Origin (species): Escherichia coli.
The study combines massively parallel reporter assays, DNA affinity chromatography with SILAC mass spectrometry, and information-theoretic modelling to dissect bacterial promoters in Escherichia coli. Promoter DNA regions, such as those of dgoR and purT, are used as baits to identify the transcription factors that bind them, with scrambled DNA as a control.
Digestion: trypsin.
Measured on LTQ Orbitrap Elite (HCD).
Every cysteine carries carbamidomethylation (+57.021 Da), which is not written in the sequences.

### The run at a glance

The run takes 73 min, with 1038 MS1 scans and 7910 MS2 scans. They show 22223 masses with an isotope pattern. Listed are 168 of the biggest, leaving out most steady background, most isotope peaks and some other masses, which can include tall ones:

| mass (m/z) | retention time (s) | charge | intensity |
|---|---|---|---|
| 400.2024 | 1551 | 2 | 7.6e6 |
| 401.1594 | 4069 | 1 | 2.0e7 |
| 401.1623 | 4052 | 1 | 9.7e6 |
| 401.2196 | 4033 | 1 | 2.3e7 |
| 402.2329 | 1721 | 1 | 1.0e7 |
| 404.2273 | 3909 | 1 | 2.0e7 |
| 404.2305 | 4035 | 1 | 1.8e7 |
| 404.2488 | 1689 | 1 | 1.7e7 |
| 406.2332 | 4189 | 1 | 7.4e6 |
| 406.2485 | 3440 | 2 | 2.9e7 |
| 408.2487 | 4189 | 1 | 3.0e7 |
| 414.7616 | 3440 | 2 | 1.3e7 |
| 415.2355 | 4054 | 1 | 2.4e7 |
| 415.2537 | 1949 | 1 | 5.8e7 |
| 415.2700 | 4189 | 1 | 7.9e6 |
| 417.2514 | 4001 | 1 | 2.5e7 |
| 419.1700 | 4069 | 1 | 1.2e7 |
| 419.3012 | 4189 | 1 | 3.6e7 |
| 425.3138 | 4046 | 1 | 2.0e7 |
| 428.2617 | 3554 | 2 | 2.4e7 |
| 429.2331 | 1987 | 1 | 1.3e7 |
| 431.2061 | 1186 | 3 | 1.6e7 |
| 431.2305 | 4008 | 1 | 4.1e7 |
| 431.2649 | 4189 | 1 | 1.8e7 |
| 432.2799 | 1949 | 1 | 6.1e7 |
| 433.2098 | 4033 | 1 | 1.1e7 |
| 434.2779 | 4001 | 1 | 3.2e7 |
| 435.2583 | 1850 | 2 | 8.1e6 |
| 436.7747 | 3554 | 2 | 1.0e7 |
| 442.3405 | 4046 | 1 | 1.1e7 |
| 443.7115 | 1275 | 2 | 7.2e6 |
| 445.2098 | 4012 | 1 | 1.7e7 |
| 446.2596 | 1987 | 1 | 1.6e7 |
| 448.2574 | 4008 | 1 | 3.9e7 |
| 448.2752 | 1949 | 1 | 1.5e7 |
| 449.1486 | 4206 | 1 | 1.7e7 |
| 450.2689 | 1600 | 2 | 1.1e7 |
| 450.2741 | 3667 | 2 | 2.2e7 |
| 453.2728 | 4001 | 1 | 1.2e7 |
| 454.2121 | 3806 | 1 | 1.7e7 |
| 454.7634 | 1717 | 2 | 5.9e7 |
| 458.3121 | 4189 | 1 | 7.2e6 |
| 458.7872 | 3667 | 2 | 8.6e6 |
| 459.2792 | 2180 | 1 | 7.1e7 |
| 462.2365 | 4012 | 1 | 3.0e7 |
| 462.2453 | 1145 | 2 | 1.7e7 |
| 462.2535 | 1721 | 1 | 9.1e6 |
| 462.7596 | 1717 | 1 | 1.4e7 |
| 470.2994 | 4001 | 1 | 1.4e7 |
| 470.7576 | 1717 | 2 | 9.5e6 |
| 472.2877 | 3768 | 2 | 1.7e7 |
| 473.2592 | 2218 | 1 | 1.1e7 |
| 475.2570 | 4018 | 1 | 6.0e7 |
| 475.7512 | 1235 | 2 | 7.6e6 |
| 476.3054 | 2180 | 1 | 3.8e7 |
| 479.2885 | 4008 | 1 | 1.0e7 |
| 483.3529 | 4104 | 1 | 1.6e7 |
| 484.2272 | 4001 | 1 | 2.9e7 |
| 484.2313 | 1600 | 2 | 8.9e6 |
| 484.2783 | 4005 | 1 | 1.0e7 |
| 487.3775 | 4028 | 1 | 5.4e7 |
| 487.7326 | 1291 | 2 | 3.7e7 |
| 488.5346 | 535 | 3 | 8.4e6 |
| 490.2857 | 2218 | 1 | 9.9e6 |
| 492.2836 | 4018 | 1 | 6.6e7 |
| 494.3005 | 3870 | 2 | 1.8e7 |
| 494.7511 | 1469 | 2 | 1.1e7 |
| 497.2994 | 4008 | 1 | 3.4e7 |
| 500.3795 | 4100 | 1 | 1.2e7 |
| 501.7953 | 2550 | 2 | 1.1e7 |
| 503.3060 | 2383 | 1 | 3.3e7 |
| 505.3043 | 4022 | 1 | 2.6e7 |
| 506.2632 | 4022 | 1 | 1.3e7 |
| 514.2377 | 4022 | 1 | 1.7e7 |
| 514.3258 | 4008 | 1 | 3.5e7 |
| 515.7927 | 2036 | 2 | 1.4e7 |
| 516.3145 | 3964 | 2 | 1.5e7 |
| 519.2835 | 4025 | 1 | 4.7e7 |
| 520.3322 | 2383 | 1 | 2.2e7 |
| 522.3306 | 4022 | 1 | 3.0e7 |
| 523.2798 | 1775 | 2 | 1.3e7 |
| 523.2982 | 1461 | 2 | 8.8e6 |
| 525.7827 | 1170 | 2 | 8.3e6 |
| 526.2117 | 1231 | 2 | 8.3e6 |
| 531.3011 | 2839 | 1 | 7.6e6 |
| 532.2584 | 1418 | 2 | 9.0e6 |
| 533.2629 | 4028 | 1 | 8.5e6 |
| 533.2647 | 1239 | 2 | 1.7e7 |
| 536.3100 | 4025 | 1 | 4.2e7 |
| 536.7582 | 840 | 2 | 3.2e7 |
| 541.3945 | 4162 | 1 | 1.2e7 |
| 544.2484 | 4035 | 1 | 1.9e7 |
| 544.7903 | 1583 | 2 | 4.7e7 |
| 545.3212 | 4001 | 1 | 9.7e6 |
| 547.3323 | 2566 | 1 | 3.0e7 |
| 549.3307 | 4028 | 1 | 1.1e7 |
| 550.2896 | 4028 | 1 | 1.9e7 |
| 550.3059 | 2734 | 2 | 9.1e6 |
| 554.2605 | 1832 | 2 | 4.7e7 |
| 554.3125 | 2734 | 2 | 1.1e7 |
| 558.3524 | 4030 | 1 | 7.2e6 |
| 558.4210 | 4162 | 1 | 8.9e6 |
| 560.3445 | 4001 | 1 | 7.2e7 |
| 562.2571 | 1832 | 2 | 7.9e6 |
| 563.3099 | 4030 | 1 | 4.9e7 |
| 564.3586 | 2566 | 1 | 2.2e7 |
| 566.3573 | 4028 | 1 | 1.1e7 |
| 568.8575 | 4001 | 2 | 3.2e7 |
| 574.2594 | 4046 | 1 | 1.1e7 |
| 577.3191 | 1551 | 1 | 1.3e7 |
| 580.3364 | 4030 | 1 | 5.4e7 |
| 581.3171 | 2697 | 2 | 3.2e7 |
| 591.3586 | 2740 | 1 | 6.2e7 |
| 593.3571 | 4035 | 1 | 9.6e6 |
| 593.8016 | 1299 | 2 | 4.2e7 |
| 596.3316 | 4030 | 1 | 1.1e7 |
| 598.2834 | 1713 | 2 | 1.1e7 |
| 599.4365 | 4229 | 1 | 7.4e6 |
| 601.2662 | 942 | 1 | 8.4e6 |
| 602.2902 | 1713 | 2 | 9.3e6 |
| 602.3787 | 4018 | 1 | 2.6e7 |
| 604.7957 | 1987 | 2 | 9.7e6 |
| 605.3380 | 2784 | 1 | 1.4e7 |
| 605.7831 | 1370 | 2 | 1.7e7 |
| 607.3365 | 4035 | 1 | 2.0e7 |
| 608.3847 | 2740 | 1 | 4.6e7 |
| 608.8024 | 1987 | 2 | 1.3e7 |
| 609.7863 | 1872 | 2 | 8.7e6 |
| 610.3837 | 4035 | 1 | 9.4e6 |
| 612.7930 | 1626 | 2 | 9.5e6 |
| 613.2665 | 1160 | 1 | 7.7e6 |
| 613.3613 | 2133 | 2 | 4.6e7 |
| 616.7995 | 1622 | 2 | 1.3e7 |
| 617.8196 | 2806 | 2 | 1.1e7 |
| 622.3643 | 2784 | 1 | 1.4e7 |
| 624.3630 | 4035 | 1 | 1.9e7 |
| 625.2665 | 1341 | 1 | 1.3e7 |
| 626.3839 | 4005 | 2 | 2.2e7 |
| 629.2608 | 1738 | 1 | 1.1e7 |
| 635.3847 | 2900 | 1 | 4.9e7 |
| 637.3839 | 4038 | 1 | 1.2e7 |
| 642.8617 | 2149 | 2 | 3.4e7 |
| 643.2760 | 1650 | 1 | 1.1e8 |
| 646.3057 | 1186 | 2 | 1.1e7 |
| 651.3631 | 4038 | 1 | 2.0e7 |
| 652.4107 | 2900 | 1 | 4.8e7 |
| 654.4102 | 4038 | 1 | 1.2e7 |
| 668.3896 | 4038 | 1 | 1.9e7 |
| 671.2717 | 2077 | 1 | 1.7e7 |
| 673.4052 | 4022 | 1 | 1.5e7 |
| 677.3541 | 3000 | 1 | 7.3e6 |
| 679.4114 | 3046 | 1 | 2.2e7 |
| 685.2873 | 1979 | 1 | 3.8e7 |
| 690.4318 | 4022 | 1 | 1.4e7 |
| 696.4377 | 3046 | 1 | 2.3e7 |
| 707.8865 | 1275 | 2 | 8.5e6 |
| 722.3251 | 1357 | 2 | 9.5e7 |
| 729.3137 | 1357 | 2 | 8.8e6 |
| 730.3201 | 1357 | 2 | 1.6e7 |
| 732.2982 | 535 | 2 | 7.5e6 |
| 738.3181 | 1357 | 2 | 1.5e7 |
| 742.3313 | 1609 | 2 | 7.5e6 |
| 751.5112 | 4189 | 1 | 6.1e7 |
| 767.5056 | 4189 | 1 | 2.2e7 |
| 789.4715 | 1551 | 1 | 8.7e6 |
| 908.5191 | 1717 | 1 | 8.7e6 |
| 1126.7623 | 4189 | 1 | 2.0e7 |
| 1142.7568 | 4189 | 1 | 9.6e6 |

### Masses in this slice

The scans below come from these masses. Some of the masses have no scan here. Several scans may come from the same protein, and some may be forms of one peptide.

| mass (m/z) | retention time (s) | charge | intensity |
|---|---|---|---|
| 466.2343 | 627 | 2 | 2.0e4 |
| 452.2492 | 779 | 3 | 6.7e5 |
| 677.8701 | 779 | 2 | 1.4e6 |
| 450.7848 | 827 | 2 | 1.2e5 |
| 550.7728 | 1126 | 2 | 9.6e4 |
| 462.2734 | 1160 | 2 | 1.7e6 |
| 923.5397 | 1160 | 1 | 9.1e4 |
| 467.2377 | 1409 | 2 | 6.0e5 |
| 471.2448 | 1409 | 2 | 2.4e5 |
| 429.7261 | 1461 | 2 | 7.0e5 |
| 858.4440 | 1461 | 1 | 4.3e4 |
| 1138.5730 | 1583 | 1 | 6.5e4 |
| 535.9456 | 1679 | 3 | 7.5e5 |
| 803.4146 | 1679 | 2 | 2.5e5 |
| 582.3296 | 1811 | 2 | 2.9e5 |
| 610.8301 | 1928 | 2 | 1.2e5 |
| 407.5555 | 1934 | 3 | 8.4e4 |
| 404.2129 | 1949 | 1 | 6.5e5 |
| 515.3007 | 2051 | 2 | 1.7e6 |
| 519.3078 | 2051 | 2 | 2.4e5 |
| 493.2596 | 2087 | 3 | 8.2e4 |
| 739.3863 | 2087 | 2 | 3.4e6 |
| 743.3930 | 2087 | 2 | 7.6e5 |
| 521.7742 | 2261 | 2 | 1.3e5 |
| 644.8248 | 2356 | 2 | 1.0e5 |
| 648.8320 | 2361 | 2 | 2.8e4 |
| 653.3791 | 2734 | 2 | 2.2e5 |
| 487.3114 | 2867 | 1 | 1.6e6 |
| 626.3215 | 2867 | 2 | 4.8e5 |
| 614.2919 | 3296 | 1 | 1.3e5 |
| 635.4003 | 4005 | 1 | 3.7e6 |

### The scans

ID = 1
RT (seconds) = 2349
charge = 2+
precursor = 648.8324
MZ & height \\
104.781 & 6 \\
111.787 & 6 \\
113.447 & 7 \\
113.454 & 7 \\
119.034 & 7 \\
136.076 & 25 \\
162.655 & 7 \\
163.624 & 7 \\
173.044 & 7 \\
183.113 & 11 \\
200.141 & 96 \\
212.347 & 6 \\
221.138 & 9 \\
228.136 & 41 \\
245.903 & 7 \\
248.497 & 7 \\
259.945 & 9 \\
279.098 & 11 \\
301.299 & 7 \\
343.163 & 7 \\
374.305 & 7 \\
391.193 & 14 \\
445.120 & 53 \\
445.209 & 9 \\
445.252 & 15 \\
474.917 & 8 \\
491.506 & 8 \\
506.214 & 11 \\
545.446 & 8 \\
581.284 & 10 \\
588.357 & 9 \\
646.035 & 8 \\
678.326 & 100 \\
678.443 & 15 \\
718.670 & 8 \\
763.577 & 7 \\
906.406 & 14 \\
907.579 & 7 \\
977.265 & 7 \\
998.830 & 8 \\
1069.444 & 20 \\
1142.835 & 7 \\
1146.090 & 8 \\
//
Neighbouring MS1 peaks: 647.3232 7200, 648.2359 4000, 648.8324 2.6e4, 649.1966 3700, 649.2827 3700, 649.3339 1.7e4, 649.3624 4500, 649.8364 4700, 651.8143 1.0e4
Identified fragments:
581.284 → y5
228.136 → b2
391.193 → b3
506.214 → b4
445.209 → y8-NH3^2
200.141 → a2
136.076 → imm(Y)
Best match: NLYDLPPEEAK[Label:13C(6)15N(2)]
Certainty: favoured
Next best: none
From: Glutamine synthetase (glnA, P0A9C7), if the peptide is right

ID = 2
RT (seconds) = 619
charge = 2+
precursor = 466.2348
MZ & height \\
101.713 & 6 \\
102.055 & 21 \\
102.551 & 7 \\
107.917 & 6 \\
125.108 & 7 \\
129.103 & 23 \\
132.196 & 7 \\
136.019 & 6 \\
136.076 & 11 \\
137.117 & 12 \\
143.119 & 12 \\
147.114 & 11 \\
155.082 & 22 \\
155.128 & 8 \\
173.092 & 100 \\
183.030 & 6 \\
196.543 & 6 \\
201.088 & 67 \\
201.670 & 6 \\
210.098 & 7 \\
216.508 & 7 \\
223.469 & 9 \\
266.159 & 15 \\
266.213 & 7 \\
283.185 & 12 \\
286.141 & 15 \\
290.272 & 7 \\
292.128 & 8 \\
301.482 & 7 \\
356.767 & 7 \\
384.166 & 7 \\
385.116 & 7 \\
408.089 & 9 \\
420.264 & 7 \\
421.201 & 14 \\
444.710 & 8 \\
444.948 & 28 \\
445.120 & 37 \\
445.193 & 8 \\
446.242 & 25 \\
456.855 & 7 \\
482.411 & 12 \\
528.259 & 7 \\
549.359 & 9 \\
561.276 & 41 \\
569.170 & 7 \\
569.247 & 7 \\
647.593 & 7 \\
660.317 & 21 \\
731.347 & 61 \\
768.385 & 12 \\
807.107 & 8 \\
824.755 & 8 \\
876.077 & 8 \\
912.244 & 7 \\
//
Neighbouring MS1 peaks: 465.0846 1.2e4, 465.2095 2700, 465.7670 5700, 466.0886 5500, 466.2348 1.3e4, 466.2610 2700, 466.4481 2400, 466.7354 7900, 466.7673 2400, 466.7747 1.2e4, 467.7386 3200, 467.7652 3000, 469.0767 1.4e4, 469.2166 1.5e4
Identified fragments:
155.128 → y1
283.185 → y2
446.242 → y3
561.276 → y4
201.088 → b2
137.117 → y1-H2O
266.159 → y2-NH3
173.092 → a2
286.141 → internal AVD
102.055 → imm(E)
136.076 → imm(Y)
Best match: AEAVDYQK[Label:13C(6)15N(2)]
Certainty: secure
Next best: none
From: Adenylosuccinate synthetase (purA, P0A7D6)

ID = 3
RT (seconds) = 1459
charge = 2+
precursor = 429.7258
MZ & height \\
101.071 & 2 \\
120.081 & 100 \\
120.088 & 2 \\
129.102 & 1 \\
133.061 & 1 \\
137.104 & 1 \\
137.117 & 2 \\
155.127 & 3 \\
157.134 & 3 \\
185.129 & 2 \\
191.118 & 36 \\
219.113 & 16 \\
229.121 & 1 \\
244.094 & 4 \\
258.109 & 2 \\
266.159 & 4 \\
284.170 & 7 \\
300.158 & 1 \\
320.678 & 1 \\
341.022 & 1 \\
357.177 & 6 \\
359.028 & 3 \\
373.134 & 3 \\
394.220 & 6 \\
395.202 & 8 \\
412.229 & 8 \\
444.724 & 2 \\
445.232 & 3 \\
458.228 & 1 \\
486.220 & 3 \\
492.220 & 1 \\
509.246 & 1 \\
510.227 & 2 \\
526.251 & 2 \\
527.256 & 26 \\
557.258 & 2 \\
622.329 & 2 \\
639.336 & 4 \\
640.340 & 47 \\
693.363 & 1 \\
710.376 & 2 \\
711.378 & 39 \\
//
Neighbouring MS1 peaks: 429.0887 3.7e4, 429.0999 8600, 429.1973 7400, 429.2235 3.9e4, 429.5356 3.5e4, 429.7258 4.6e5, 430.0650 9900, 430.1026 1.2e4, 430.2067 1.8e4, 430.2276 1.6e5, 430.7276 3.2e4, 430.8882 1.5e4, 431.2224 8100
Identified fragments:
155.127 → y1
284.170 → y2
412.229 → y3
527.256 → y4
640.340 → y5
711.378 → y6
219.113 → b2
137.117 → y1-H2O
266.159 → y2-H2O
394.220 → y3-H2O
395.202 → y3-NH3
509.246 → y4-H2O
510.227 → y4-NH3
622.329 → y5-H2O
693.363 → y6-H2O
191.118 → a2
157.134 → internal AI-CO
185.129 → internal AI
229.121 → internal ID
244.094 → internal DQ
258.109 → internal QE
300.158 → internal AID
357.177 → internal IDQ
373.134 → internal DQE
486.220 → internal IDQE
101.071 → imm(Q)
120.081 → imm(F)
Best match: FAIDQEK[Label:13C(6)15N(2)]
Certainty: secure
Next best: none
From: Transaldolase B (talB, P0A871)

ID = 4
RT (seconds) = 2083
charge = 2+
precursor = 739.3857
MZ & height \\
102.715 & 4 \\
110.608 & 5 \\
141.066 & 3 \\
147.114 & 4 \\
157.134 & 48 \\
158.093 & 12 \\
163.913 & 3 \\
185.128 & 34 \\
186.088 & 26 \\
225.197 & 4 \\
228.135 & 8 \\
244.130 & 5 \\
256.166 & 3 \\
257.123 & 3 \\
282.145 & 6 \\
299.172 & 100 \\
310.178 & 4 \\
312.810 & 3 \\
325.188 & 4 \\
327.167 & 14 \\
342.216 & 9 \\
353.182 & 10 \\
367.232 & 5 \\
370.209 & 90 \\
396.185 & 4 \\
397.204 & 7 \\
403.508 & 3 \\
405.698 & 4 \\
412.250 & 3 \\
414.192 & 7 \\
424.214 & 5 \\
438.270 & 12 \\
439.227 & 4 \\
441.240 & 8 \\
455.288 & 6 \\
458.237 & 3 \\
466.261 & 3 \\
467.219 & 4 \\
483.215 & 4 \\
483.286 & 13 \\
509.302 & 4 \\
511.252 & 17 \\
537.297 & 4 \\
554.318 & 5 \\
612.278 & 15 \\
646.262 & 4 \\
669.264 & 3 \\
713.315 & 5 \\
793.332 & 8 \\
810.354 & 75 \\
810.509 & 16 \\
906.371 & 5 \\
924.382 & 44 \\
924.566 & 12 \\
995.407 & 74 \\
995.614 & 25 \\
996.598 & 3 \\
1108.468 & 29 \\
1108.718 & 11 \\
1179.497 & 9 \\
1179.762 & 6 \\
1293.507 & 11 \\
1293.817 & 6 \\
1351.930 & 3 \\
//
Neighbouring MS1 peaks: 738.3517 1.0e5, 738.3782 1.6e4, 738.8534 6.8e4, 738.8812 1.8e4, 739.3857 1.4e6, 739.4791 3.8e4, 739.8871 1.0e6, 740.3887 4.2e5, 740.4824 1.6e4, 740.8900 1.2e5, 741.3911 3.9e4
Identified fragments:
147.114 → y1
310.178 → y2
397.204 → y3
511.252 → y4
612.278 → y5
405.698 → y7^2
185.128 → b2
299.172 → b3
370.209 → b4
483.286 → b5
554.318 → b6
282.145 → b3-NH3
353.182 → b4-NH3
466.261 → b5-NH3
537.297 → b6-NH3
157.134 → a2
342.216 → a4
158.093 → internal NA-CO
186.088 → internal NA
228.135 → internal IN
256.166 → internal ALA
412.250 → internal INAL
414.192 → internal NPTT
Best match: AINALANPTTNSYK
Certainty: secure
Next best: none
From: Glutamine synthetase (glnA, P0A9C7)

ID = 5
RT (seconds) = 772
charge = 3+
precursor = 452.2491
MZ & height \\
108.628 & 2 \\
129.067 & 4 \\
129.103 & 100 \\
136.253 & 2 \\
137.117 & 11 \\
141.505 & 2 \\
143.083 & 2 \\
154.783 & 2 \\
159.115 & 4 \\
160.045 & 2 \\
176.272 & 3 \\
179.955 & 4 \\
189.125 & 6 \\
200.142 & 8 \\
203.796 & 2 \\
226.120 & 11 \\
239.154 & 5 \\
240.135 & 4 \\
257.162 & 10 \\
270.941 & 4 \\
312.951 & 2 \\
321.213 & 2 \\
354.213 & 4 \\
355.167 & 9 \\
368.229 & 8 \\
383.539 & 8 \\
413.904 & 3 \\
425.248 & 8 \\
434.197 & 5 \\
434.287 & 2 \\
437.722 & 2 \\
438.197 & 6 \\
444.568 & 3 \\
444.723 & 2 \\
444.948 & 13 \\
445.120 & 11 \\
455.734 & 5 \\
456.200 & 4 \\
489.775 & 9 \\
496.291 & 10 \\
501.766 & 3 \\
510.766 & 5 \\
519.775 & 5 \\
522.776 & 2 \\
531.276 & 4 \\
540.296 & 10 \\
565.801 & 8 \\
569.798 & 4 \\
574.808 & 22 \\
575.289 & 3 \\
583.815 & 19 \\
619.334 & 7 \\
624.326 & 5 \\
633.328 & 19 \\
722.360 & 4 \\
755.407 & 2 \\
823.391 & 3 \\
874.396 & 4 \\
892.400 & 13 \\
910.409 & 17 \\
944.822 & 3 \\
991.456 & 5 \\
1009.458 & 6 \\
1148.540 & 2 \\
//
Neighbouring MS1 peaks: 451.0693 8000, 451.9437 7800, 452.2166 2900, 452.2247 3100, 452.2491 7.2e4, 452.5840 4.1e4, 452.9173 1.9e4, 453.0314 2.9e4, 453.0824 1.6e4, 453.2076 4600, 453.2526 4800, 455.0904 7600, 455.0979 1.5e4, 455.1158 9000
Identified fragments:
189.125 → y2
129.067 → b2
257.162 → b3
354.213 → b4
425.248 → b5
496.291 → b6
489.775 → b10^2
540.296 → b11^2
583.815 → b12^2
239.154 → b3-H2O
240.135 → b3-NH3
574.808 → b12-H2O^2
575.289 → b12-NH3^2
355.167 → internal PQE
368.229 → internal AKPA
Best match: GAKPAAKPQETSVA
Certainty: secure
Next best: none
From: DNA polymerase I (polA, P00582)

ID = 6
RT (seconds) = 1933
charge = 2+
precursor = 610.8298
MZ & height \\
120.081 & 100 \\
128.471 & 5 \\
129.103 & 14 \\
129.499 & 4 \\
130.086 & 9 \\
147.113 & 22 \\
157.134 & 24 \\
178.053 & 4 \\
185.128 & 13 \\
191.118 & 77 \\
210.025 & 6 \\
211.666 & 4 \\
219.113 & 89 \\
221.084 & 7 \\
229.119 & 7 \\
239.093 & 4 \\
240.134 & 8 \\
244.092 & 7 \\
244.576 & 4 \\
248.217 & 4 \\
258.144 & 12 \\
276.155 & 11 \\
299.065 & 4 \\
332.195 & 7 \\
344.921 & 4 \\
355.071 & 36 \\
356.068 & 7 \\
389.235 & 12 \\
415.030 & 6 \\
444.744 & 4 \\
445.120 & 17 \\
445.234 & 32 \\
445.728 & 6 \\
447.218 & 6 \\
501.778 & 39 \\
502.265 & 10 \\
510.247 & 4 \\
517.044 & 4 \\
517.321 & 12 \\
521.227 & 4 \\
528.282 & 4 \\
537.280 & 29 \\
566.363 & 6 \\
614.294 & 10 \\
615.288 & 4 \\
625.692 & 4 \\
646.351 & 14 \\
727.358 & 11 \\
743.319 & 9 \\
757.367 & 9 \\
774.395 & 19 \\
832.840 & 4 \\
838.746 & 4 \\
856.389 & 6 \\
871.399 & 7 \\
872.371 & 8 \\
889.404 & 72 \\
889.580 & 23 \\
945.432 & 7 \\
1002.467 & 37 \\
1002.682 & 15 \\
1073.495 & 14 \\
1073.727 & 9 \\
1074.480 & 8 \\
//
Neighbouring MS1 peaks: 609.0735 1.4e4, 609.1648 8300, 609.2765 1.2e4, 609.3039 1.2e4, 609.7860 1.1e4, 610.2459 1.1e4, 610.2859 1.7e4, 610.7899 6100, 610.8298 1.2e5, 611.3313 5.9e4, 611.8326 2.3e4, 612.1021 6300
Identified fragments:
147.113 → y1
276.155 → y2
389.235 → y3
517.321 → y4
445.234 → y7^2
501.778 → y8^2
537.280 → y9^2
219.113 → b2
332.195 → b3
447.218 → b4
129.103 → y1-H2O
130.086 → y1-NH3
258.144 → y2-H2O
528.282 → y9-H2O^2
191.118 → a2
157.134 → internal AI-CO
185.128 → internal AI
229.119 → internal ID
244.092 → internal DQ
120.081 → imm(F)
445.728 → y7^2 M+1
Best match: FAIDQEKLEK
Certainty: secure
Next best: none
From: Transaldolase B (talB, P0A871)

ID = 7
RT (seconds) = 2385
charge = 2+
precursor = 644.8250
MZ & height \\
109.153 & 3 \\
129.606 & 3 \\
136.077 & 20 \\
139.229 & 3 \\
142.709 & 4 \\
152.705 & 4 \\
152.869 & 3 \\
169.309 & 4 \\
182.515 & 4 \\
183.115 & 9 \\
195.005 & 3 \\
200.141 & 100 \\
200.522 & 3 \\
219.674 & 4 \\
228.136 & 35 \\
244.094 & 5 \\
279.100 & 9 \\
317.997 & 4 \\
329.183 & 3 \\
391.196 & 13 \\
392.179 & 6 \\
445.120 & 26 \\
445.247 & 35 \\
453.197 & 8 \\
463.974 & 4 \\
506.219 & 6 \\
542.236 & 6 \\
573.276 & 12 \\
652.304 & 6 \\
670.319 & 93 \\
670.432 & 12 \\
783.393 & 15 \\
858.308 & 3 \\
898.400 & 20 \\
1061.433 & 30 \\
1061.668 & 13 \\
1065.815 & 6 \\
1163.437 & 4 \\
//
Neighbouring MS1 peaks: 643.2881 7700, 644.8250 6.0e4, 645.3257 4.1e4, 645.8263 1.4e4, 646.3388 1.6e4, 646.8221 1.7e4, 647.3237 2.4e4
Identified fragments:
573.276 → y5
670.319 → y6
783.393 → y7
228.136 → b2
391.196 → b3
506.219 → b4
329.183 → y3-H2O
652.304 → y6-H2O
200.141 → a2
279.100 → internal YD
392.179 → internal LYD
453.197 → internal PPEE
136.077 → imm(Y)
Best match: NLYDLPPEEAK
Certainty: secure
Next best: none
From: Glutamine synthetase (glnA, P0A9C7)

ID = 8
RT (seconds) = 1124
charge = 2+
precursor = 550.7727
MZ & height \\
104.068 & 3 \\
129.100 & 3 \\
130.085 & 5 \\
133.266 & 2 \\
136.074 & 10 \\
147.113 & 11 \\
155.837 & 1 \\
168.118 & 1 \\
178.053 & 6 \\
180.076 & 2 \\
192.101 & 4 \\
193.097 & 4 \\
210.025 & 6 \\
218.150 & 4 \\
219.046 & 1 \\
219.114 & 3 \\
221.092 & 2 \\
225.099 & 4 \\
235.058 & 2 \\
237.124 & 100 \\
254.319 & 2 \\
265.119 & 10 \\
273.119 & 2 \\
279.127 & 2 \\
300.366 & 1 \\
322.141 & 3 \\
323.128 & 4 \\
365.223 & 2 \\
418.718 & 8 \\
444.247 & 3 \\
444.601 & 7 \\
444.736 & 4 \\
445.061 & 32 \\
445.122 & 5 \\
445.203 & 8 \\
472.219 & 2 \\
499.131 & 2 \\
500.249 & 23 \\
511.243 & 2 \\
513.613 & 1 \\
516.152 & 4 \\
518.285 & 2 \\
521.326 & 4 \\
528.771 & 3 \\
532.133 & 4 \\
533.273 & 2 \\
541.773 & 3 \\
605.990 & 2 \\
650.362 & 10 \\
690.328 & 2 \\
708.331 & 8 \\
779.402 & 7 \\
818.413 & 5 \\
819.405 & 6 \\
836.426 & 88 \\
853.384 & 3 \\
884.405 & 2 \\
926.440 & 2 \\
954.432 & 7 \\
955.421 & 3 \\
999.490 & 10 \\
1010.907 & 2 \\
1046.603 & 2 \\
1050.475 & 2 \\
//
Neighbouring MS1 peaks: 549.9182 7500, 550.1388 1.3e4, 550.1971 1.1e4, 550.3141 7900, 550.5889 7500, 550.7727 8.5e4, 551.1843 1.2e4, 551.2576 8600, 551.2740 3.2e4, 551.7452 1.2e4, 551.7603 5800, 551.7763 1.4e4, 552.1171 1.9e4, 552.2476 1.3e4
Identified fragments:
147.113 → y1
218.150 → y2
365.223 → y3
650.362 → y5
779.402 → y6
836.426 → y7
418.718 → y7^2
999.490 → y8
500.249 → y8^2
265.119 → b2
322.141 → b3
954.432 → b8
129.100 → y1-H2O
130.085 → y1-NH3
818.413 → y7-H2O
819.405 → y7-NH3
237.124 → a2
926.440 → a8
541.773 → precursor-H2O^2
193.097 → internal YG-CO
219.114 → internal FA
221.092 → internal YG
472.219 → internal GEER
136.074 → imm(Y)
955.421 → b8 M+1
Best match: TYGEERFAK
Certainty: secure
Next best: none
From: Ribosomal RNA small subunit methyltransferase H (rsmH, P60391)

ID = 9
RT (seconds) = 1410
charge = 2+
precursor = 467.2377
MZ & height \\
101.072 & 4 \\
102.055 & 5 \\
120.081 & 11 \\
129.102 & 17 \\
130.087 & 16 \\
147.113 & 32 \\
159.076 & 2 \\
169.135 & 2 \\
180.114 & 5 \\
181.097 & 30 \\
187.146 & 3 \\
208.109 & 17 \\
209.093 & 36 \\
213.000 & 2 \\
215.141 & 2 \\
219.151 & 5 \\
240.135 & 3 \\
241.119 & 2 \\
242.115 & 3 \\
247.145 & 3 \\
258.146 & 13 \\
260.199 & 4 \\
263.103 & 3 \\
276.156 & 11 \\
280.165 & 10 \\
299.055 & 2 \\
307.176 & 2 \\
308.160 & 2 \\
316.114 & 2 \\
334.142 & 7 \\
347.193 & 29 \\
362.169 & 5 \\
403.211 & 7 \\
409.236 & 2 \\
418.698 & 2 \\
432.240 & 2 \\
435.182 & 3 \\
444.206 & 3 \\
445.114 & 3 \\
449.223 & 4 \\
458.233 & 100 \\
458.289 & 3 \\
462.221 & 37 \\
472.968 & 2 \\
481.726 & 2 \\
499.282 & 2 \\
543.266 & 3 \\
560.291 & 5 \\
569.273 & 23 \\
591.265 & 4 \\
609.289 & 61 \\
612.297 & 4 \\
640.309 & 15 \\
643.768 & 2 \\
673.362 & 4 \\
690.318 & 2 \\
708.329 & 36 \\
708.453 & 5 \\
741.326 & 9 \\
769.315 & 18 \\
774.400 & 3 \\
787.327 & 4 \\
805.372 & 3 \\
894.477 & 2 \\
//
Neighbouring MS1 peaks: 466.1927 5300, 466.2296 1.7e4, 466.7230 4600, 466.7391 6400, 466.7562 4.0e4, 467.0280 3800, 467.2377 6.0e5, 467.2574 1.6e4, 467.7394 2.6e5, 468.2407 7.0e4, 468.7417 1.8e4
Identified fragments:
147.113 → y1
276.156 → y2
347.193 → y3
462.221 → y4
609.289 → y5
403.211 → y7^2
129.102 → y1-H2O
130.087 → y1-NH3
258.146 → y2-H2O
444.206 → y4-H2O
208.109 → b2-H2O
209.093 → b2-NH3
307.176 → b3-H2O
308.160 → b3-NH3
569.273 → b5-H2O
640.309 → b6-H2O
101.072 → a1
458.233 → precursor-H2O^2
219.151 → internal VF-CO
247.145 → internal VF
263.103 → internal FD
316.114 → internal DAE
334.142 → internal FDA
362.169 → internal VFD
102.055 → imm(E)
120.081 → imm(F)
Best match: QPVFDAEK
Certainty: secure
Next best: none
From: Ribosomal RNA small subunit methyltransferase C (rsmC, P39406)

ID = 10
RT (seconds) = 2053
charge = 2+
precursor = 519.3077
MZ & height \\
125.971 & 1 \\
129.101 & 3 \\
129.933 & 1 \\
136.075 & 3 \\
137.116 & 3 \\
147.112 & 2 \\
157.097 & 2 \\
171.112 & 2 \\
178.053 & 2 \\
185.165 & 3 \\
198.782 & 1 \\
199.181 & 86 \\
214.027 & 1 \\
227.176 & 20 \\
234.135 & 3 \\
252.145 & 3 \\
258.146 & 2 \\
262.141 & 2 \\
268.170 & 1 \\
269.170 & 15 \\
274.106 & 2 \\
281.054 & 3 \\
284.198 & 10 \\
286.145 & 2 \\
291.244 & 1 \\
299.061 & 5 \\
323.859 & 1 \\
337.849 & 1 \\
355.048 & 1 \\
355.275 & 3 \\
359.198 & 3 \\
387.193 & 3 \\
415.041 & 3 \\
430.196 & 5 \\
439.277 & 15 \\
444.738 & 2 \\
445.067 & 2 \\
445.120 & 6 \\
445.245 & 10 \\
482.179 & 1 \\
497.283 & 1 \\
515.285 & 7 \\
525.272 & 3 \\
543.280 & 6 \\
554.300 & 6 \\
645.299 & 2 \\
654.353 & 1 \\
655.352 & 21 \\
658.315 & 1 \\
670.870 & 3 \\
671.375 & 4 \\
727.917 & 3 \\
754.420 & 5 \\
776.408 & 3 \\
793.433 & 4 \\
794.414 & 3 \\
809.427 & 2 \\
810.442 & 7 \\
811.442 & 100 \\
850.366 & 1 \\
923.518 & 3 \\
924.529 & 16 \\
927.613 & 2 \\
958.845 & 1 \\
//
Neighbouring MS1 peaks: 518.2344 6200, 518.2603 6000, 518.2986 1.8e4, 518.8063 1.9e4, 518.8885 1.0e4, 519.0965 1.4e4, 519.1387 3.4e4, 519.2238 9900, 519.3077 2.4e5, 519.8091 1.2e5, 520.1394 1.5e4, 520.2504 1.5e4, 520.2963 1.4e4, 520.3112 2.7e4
Identified fragments:
269.170 → y2
439.277 → y4
554.300 → y5
655.352 → y6
754.420 → y7
811.442 → y8
924.529 → y9
227.176 → b2
284.198 → b3
137.116 → y1-H2O
252.145 → y2-NH3
793.433 → y8-H2O
794.414 → y8-NH3
199.181 → a2
129.101 → internal GV-CO
157.097 → internal GV
171.112 → internal IG
258.146 → internal GVT
274.106 → internal TDG
286.145 → internal DGI
387.193 → internal TDGI
Best match: IIGVTDGINK[Label:13C(6)15N(2)]
Certainty: secure
Next best: none
From: HTH-type transcriptional regulator AppY (appY, P05052)

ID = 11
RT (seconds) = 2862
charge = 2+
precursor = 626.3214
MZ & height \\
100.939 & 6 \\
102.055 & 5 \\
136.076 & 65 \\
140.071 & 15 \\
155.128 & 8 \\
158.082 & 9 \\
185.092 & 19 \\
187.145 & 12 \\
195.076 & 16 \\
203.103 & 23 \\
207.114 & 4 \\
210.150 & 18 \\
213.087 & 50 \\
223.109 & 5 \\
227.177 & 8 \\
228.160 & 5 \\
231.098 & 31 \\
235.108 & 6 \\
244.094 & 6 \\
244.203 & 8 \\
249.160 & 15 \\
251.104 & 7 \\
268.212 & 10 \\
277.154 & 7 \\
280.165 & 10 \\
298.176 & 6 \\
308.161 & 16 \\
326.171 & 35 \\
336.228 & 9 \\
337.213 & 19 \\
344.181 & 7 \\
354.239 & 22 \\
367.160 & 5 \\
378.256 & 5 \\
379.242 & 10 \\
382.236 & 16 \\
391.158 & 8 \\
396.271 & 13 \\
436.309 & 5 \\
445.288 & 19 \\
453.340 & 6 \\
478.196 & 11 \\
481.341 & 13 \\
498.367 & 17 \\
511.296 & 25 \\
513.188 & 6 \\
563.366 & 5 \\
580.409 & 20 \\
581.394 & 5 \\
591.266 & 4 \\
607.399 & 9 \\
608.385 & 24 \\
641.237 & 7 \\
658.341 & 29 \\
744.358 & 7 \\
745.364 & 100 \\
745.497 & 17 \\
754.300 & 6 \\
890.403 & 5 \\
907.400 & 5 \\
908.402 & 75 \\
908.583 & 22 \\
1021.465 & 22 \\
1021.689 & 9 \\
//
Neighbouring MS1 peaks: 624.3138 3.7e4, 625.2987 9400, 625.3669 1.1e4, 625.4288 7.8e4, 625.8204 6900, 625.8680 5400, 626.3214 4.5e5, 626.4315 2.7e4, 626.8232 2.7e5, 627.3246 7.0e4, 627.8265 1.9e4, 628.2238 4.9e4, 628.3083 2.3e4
Identified fragments:
155.128 → y1
268.212 → y2
396.271 → y3
511.296 → y4
231.098 → b2
344.181 → b3
378.256 → y3-H2O
379.242 → y3-NH3
213.087 → b2-H2O
326.171 → b3-H2O
102.055 → a1
203.103 → a2
391.158 → internal FDQ
478.196 → internal SFDQ
136.076 → imm(Y)
Best match: ETLYSFDQLK[Label:13C(6)15N(2)]
Certainty: secure
Next best: none
From: Cytosol aminopeptidase (pepA, P68768)

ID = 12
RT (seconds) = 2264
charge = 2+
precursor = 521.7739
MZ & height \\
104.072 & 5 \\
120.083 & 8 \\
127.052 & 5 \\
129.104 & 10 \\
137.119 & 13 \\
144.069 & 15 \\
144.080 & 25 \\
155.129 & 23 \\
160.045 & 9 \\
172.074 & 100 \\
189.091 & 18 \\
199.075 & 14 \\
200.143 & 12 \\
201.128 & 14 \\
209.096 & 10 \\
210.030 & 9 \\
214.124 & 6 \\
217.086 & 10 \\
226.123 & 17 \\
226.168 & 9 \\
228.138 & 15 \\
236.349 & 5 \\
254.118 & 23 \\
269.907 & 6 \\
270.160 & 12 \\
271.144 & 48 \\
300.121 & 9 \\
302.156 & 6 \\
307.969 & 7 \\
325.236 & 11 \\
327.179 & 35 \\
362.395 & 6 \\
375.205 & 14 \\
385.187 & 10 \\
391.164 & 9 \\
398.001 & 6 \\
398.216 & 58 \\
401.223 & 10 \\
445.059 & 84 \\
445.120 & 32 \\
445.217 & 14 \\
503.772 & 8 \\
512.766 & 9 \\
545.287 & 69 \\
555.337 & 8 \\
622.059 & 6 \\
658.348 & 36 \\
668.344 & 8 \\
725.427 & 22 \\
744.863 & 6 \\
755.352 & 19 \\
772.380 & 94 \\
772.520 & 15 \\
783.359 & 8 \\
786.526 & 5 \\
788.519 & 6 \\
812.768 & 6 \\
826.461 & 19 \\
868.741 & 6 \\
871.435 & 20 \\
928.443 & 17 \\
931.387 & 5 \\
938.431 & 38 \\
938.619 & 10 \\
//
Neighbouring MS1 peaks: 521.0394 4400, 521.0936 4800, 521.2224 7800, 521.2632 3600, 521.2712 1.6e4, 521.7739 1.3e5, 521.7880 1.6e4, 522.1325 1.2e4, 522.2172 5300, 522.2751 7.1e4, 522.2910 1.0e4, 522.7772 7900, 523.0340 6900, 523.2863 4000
Identified fragments:
155.129 → y1
270.160 → y2
327.179 → y3
398.216 → y4
545.287 → y5
172.074 → b2
271.144 → b3
385.187 → b4
137.119 → y1-H2O
254.118 → b3-NH3
144.080 → a2
200.143 → internal NL-CO
214.124 → internal VN
228.138 → internal NL
375.205 → internal NLF
391.164 → internal FAGD
120.083 → imm(F)
Best match: NGVNLFAGDK[Label:13C(6)15N(2)]
Certainty: secure
Next best: none
From: Glutamine synthetase (glnA, P0A9C7)

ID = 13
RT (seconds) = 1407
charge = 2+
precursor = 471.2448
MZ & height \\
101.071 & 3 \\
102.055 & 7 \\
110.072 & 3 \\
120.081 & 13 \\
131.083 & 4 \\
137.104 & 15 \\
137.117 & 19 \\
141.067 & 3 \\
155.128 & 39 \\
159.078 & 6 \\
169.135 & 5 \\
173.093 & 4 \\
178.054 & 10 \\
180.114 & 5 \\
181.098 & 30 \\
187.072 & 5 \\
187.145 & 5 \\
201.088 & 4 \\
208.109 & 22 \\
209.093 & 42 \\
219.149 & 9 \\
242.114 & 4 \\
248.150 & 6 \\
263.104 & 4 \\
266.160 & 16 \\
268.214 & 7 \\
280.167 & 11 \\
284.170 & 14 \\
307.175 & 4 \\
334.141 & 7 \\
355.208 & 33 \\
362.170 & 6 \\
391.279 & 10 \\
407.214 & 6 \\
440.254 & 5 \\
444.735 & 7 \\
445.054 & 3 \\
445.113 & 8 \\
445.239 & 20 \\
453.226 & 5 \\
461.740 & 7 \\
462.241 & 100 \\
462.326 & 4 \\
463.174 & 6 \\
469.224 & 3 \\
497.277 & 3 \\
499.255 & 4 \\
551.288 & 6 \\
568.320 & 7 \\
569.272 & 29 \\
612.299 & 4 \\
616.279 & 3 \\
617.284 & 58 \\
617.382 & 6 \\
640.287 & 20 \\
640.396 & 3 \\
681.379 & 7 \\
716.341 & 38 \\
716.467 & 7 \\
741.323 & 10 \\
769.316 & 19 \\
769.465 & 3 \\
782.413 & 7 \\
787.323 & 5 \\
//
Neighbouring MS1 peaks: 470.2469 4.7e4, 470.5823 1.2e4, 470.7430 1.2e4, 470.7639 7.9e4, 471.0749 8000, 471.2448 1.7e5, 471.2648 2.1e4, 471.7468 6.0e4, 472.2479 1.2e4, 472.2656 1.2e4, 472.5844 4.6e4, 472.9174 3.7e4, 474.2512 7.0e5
Relative to scan 9, this peptide measures about 8.01 Da heavier. Shifted by that mass, divided by the ion's charge: scan 9's y1 to 155.128, y2 to 284.170, y3 to 355.208, y7^2 to 407.214.
Identified fragments:
155.128 → y1
284.170 → y2
355.208 → y3
407.214 → y7^2
137.117 → y1-H2O
266.160 → y2-H2O
208.109 → b2-H2O
209.093 → b2-NH3
307.175 → b3-H2O
569.272 → b5-H2O
101.071 → a1
462.241 → precursor-H2O^2
159.078 → internal DA-CO
173.093 → internal AE-CO
187.072 → internal DA
201.088 → internal AE
263.104 → internal FD
334.141 → internal FDA
362.170 → internal VFD
102.055 → imm(E)
120.081 → imm(F)
Best match: QPVFDAEK[Label:13C(6)15N(2)]
Certainty: secure
Next best: none
From: Ribosomal RNA small subunit methyltransferase C (rsmC, P39406)

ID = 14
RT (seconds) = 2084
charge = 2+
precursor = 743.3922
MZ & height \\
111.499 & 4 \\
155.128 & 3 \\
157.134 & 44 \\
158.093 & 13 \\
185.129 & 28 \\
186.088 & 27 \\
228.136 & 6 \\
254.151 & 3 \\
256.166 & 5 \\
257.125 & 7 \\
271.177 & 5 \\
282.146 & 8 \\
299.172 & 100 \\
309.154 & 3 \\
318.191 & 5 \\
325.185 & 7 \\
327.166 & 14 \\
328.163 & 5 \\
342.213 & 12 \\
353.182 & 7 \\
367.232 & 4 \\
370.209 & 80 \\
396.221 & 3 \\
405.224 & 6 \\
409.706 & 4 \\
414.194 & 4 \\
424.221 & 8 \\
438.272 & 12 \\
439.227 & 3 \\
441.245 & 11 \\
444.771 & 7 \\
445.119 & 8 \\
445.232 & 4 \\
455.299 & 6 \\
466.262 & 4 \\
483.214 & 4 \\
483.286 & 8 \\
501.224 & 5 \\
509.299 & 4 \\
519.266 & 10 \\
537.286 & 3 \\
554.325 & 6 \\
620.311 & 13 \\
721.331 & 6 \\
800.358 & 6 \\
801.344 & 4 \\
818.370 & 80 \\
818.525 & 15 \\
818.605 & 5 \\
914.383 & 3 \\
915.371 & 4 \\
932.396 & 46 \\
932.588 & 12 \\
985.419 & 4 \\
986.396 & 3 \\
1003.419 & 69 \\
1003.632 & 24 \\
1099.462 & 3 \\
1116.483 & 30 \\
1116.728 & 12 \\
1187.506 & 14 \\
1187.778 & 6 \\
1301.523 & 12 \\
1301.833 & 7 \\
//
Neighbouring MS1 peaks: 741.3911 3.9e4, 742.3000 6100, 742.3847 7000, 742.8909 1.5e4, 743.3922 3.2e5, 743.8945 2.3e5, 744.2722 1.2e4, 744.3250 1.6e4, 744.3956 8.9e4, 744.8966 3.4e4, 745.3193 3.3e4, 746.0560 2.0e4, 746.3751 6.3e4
Against scan 4, the neutral mass is about 8.01 Da heavier. The peaks in common include that scan's b2, b3, b4, b5 and b6. Moved by the same mass, divided by the ion's charge: scan 4's y1 to 155.128, y2 to 318.191, y3 to 405.224, y4 to 519.266, y7^2 to 409.706.
Identified fragments:
155.128 → y1
318.191 → y2
405.224 → y3
519.266 → y4
620.311 → y5
409.706 → y7^2
185.129 → b2
299.172 → b3
370.209 → b4
483.286 → b5
554.325 → b6
282.146 → b3-NH3
353.182 → b4-NH3
466.262 → b5-NH3
157.134 → a2
271.177 → a3
342.213 → a4
455.299 → a5
256.166 → internal ALA
396.221 → internal LANP
414.194 → internal NPTT
501.224 → internal PTTNS
Best match: AINALANPTTNSYK[Label:13C(6)15N(2)]
Certainty: secure
Next best: none
From: Glutamine synthetase (glnA, P0A9C7)

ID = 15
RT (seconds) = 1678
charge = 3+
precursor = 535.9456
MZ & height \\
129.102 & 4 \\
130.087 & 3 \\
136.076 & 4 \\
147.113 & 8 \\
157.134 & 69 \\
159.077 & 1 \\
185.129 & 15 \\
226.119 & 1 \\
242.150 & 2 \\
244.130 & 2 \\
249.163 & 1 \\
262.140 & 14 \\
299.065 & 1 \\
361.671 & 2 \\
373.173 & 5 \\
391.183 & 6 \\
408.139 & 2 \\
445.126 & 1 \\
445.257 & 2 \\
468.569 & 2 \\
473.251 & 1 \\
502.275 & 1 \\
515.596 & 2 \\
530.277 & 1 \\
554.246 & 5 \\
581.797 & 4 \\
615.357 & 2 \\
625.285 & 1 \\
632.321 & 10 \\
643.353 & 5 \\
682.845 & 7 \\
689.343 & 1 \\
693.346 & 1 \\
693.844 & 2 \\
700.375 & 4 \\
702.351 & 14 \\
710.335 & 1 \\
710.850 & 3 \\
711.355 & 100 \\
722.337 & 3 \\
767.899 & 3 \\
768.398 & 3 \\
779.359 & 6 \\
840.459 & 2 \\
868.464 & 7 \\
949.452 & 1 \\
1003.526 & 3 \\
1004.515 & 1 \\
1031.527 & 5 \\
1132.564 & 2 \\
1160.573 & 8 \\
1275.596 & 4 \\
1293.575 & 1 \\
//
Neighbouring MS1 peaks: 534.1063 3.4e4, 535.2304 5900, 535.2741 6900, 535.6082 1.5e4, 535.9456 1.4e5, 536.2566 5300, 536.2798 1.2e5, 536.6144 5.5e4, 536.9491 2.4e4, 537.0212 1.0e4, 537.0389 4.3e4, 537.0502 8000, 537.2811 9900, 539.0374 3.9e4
Identified fragments:
147.113 → y1
262.140 → y2
391.183 → y3
554.246 → y4
625.285 → y5
722.337 → y6
361.671 → y6^2
779.359 → y7
581.797 → y11^2
632.321 → y12^2
682.845 → y13^2
711.355 → y14^2
767.899 → y15^2
185.129 → b2
242.150 → b3
129.102 → y1-H2O
130.087 → y1-NH3
244.130 → y2-H2O
373.173 → y3-H2O
702.351 → y14-H2O^2
157.134 → a2
159.077 → internal GT
226.119 → internal GPA
408.139 → internal YED
136.076 → imm(Y)
768.398 → y15^2 M+1
Best match: AIGTTGRGIGPAYEDK
Certainty: secure
Next best: none
From: Adenylosuccinate synthetase (purA, P0A7D6)

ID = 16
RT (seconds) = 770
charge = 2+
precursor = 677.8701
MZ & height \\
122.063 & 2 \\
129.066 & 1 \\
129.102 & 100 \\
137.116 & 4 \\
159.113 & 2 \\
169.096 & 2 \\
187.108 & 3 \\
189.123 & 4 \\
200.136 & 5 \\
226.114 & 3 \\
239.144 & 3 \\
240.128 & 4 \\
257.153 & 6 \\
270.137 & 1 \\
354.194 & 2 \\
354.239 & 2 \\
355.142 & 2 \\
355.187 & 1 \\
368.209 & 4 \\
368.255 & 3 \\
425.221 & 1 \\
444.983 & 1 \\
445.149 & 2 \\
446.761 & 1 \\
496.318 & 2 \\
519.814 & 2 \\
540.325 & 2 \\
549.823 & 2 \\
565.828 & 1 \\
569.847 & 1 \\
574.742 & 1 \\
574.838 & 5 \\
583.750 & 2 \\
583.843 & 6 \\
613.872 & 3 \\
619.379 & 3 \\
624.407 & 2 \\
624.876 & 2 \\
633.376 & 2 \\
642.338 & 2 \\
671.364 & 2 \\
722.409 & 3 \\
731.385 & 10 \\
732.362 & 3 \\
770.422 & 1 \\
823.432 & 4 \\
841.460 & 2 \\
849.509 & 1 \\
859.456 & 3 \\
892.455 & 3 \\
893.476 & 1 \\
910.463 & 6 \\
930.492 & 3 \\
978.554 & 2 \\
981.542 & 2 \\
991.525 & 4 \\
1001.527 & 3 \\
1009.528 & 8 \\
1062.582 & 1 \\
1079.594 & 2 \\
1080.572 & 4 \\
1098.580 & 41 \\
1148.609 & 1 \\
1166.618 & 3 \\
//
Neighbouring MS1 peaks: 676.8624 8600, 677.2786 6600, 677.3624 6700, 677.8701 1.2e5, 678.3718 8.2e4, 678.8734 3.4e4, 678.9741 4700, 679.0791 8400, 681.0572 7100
Identified fragments:
189.123 → y2
859.456 → y8
930.492 → y9
1001.527 → y10
1098.580 → y11
129.066 → b2
849.509 → b9
978.554 → b10
1079.594 → b11
1166.618 → b12
1080.572 → y11-H2O
1148.609 → b12-H2O
Best match: GAKPAAKPQETSVA
Certainty: secure
Next best: none
From: DNA polymerase I (polA, P00582)

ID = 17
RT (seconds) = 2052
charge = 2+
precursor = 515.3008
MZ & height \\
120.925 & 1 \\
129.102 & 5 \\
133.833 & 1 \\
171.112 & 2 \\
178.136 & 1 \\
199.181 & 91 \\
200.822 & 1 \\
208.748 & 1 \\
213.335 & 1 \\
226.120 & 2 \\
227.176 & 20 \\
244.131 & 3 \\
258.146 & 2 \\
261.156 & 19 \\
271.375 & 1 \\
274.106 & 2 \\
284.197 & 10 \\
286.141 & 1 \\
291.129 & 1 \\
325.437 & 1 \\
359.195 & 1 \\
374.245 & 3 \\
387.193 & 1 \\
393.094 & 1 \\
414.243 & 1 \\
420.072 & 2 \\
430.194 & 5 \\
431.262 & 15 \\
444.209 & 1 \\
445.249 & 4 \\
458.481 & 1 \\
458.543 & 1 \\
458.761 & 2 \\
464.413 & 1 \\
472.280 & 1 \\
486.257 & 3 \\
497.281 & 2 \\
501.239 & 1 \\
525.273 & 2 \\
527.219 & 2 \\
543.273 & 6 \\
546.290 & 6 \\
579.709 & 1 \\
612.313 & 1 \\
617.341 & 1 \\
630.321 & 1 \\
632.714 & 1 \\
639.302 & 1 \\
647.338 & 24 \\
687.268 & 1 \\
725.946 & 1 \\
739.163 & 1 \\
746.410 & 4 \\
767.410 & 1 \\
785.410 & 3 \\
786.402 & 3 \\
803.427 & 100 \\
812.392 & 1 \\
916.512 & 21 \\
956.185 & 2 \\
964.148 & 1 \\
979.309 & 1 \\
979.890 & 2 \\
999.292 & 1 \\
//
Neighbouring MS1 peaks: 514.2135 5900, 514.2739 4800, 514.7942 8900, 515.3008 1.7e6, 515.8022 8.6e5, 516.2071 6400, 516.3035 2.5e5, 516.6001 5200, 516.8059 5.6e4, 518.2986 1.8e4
Relative to scan 10, the neutral mass is about 8.01 Da lighter. Recurring here: scan 10's b2 and b3. Moved by the same mass: that scan's y2 to 261.156, y4 to 431.262, y5 to 546.290, y6 to 647.338, y7 to 746.410.
Identified fragments:
261.156 → y2
374.245 → y3
431.262 → y4
546.290 → y5
647.338 → y6
746.410 → y7
803.427 → y8
916.512 → y9
458.761 → y9^2
227.176 → b2
284.197 → b3
129.102 → y1-H2O
244.131 → y2-NH3
785.410 → y8-H2O
786.402 → y8-NH3
199.181 → a2
171.112 → internal IG
258.146 → internal GVT
274.106 → internal TDG
286.141 → internal DGI
387.193 → internal TDGI
Best match: IIGVTDGINK
Certainty: secure
Next best: none
From: HTH-type transcriptional regulator AppY (appY, P05052)

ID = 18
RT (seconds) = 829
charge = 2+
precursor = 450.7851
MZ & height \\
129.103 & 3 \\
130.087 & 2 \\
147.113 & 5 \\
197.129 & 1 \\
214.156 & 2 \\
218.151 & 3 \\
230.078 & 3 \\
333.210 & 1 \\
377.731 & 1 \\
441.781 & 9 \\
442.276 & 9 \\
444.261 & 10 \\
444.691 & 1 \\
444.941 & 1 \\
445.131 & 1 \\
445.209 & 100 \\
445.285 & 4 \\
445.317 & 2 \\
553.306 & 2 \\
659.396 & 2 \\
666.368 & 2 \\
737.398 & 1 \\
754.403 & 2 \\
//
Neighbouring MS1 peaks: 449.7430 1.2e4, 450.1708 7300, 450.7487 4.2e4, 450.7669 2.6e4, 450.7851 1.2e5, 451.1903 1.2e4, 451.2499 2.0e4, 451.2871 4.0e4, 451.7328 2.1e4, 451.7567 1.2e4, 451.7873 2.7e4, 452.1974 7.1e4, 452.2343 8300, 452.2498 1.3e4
Identified fragments:
147.113 → y1
218.151 → y2
659.396 → y6
377.731 → b7^2
129.103 → y1-H2O
130.087 → y1-NH3
553.306 → b5-NH3
666.368 → b6-NH3
333.210 → b6-H2O^2
214.156 → a2
441.781 → precursor-H2O^2
442.276 → precursor-NH3^2
Best match: QLTRALAK
Certainty: probable
Next best: none
From: Protein YciF (yciF, P21362)

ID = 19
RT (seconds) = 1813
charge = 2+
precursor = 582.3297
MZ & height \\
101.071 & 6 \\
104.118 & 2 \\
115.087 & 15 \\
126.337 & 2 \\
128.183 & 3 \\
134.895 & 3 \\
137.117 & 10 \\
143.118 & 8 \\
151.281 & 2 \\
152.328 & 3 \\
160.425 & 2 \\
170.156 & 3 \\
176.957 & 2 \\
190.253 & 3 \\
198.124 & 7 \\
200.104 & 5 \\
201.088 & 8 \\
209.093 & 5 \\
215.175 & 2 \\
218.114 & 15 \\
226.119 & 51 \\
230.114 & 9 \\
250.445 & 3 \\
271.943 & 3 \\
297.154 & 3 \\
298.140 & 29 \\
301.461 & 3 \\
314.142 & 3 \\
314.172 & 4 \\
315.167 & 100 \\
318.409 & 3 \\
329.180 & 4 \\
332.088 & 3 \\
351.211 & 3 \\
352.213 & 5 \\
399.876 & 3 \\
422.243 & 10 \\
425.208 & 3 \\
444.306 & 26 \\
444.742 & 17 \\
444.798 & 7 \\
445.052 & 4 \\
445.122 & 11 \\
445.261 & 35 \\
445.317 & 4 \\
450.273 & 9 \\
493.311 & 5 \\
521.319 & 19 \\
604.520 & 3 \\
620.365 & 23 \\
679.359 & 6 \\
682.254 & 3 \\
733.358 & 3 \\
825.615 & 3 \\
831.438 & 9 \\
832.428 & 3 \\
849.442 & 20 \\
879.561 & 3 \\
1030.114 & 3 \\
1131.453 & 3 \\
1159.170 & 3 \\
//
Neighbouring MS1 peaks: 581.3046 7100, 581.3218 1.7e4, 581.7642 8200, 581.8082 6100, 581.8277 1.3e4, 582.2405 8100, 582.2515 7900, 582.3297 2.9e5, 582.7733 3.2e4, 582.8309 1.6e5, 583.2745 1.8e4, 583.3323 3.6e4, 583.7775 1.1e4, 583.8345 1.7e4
Identified fragments:
218.114 → y2
315.167 → y3
521.319 → b5
200.104 → y2-H2O
201.088 → y2-NH3
297.154 → y3-H2O
298.140 → y3-NH3
425.208 → y4-H2O
352.213 → b7-H2O^2
143.118 → a2
314.172 → internal DVV
329.180 → internal VTQ
351.211 → internal K[Label:13C(6)15N(2)]DV
450.273 → internal K[Label:13C(6)15N(2)]DVV
101.071 → imm(Q)
Best match: GIK[Label:13C(6)15N(2)]DVVTQPQA
Certainty: secure
Next best: none
From: Outer membrane protein A (ompA, P0A911)

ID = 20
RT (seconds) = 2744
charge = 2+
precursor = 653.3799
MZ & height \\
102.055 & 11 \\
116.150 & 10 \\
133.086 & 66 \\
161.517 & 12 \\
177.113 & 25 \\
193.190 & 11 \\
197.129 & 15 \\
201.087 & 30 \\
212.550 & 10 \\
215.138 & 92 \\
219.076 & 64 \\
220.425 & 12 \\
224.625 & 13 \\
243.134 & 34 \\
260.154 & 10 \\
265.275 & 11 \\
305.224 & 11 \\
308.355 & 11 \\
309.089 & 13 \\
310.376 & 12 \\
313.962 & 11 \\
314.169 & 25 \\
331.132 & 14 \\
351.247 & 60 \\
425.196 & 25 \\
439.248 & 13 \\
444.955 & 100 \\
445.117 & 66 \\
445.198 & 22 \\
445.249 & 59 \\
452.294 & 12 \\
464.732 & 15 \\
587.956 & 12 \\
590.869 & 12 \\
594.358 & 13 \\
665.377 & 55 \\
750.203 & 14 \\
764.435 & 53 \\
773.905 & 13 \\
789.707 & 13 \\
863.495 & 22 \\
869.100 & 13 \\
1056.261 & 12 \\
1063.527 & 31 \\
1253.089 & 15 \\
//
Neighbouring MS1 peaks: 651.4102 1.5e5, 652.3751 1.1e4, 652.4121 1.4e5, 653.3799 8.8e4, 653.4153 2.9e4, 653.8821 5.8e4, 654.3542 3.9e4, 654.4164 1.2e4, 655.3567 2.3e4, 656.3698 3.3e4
Identified fragments:
351.247 → y3
452.294 → y4
243.134 → b2
314.169 → b3
425.196 → b4-H2O
102.055 → a1
215.138 → a2
Best match: ELAEVVAAATPVK[Label:13C(6)15N(2)]
Certainty: probable
Next best: none
From: Ribosomal RNA small subunit methyltransferase H (rsmH, P60391)

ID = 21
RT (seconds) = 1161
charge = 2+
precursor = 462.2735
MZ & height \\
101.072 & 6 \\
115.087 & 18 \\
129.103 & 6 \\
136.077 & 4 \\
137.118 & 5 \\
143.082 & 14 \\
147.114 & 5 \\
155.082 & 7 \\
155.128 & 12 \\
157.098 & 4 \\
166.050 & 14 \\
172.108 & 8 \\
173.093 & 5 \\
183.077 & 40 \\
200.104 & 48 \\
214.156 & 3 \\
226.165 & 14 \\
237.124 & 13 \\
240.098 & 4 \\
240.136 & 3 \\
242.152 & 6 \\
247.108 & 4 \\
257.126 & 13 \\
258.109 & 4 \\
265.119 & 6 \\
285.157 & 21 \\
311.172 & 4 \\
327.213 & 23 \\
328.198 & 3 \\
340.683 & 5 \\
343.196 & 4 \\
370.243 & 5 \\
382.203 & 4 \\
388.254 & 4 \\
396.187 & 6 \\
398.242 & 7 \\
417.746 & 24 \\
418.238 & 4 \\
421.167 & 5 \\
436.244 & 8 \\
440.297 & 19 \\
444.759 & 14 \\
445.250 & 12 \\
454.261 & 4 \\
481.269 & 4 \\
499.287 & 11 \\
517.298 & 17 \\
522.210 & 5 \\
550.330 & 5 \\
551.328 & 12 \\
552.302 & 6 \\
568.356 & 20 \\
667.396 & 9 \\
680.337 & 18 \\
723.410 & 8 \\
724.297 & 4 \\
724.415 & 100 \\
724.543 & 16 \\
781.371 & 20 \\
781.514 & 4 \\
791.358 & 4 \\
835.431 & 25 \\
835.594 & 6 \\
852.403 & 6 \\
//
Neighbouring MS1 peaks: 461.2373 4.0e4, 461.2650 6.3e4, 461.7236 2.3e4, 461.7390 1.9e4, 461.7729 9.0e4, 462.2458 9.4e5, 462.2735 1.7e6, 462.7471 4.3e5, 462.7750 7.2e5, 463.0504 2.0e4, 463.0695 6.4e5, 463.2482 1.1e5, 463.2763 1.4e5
Identified fragments:
155.128 → y1
226.165 → y2
327.213 → y3
440.297 → y4
568.356 → y5
200.104 → b2
257.126 → b3
137.118 → y1-H2O
551.328 → y5-NH3
183.077 → b2-NH3
240.098 → b3-NH3
172.108 → a2
285.157 → internal QGV
343.196 → internal QLT
398.242 → internal GVQL
101.072 → imm(Q)
Best match: AQGVQLTAK[Label:13C(6)15N(2)]
Certainty: secure
Next best: none
From: Outer membrane protein A (ompA, P0A911)

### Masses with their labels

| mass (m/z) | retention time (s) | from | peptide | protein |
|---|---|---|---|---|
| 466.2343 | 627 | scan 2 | AEAVDYQK[Label:13C(6)15N(2)] | purA |
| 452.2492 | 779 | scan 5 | GAKPAAKPQETSVA | polA |
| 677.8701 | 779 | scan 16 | GAKPAAKPQETSVA | polA |
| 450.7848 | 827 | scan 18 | QLTRALAK | yciF |
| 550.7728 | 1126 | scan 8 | TYGEERFAK | rsmH |
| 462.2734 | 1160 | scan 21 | AQGVQLTAK[Label:13C(6)15N(2)] | ompA |
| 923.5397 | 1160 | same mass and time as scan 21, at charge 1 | AQGVQLTAK[Label:13C(6)15N(2)] | ompA |
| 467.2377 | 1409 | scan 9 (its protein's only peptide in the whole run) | QPVFDAEK | rsmC (rests on one peptide) |
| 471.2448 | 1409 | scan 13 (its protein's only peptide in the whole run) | QPVFDAEK[Label:13C(6)15N(2)] | rsmC (rests on one peptide) |
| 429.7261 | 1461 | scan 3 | FAIDQEK[Label:13C(6)15N(2)] | talB |
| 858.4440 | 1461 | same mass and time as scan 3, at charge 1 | FAIDQEK[Label:13C(6)15N(2)] | talB |
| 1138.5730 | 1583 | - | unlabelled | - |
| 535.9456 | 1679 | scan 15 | AIGTTGRGIGPAYEDK | purA |
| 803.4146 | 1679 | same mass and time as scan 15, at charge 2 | AIGTTGRGIGPAYEDK | purA |
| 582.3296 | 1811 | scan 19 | GIK[Label:13C(6)15N(2)]DVVTQPQA | ompA |
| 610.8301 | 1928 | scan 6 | FAIDQEKLEK | talB |
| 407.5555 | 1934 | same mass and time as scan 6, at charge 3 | FAIDQEKLEK | talB |
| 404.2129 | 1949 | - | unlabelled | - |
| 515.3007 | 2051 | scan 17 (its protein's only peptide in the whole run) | IIGVTDGINK | appY (rests on one peptide) |
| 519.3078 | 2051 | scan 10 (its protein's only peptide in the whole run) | IIGVTDGINK[Label:13C(6)15N(2)] | appY (rests on one peptide) |
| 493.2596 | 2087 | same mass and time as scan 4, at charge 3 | AINALANPTTNSYK | glnA |
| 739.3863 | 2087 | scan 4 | AINALANPTTNSYK | glnA |
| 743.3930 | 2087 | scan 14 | AINALANPTTNSYK[Label:13C(6)15N(2)] | glnA |
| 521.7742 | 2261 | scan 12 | NGVNLFAGDK[Label:13C(6)15N(2)] | glnA |
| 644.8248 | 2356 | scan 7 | NLYDLPPEEAK | glnA |
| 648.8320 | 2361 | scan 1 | NLYDLPPEEAK[Label:13C(6)15N(2)] (uncertain) | glnA, if the peptide is right |
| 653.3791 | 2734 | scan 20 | ELAEVVAAATPVK[Label:13C(6)15N(2)] | rsmH |
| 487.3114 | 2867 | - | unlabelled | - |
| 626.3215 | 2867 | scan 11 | ETLYSFDQLK[Label:13C(6)15N(2)] | pepA |
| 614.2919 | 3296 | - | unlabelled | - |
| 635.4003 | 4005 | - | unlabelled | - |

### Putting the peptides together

- Scans 2 and 15: 2 peptides of Adenylosuccinate synthetase (purA, P0A7D6). These scans cover residues 126-141 and 179-186 of its 432 residues.
- Scans 3 and 6: 2 peptides of Transaldolase B (talB, P0A871). These scans cover residues 302-311 of its 317 residues.
- Scans 4, 7, 12 and 14: 3 peptides of Glutamine synthetase (glnA, P0A9C7). These scans cover residues 278-287, 308-321 and 396-406 of its 469 residues. Scan 1 may belong here too.
- Scans 8 and 20: 2 peptides of Ribosomal RNA small subunit methyltransferase H (rsmH, P60391). These scans cover residues 154-162 and 182-194 of its 313 residues.
- Scans 19 and 21: 2 peptides of Outer membrane protein A (ompA, P0A911). These scans cover residues 95-103 and 336-346 of its 346 residues.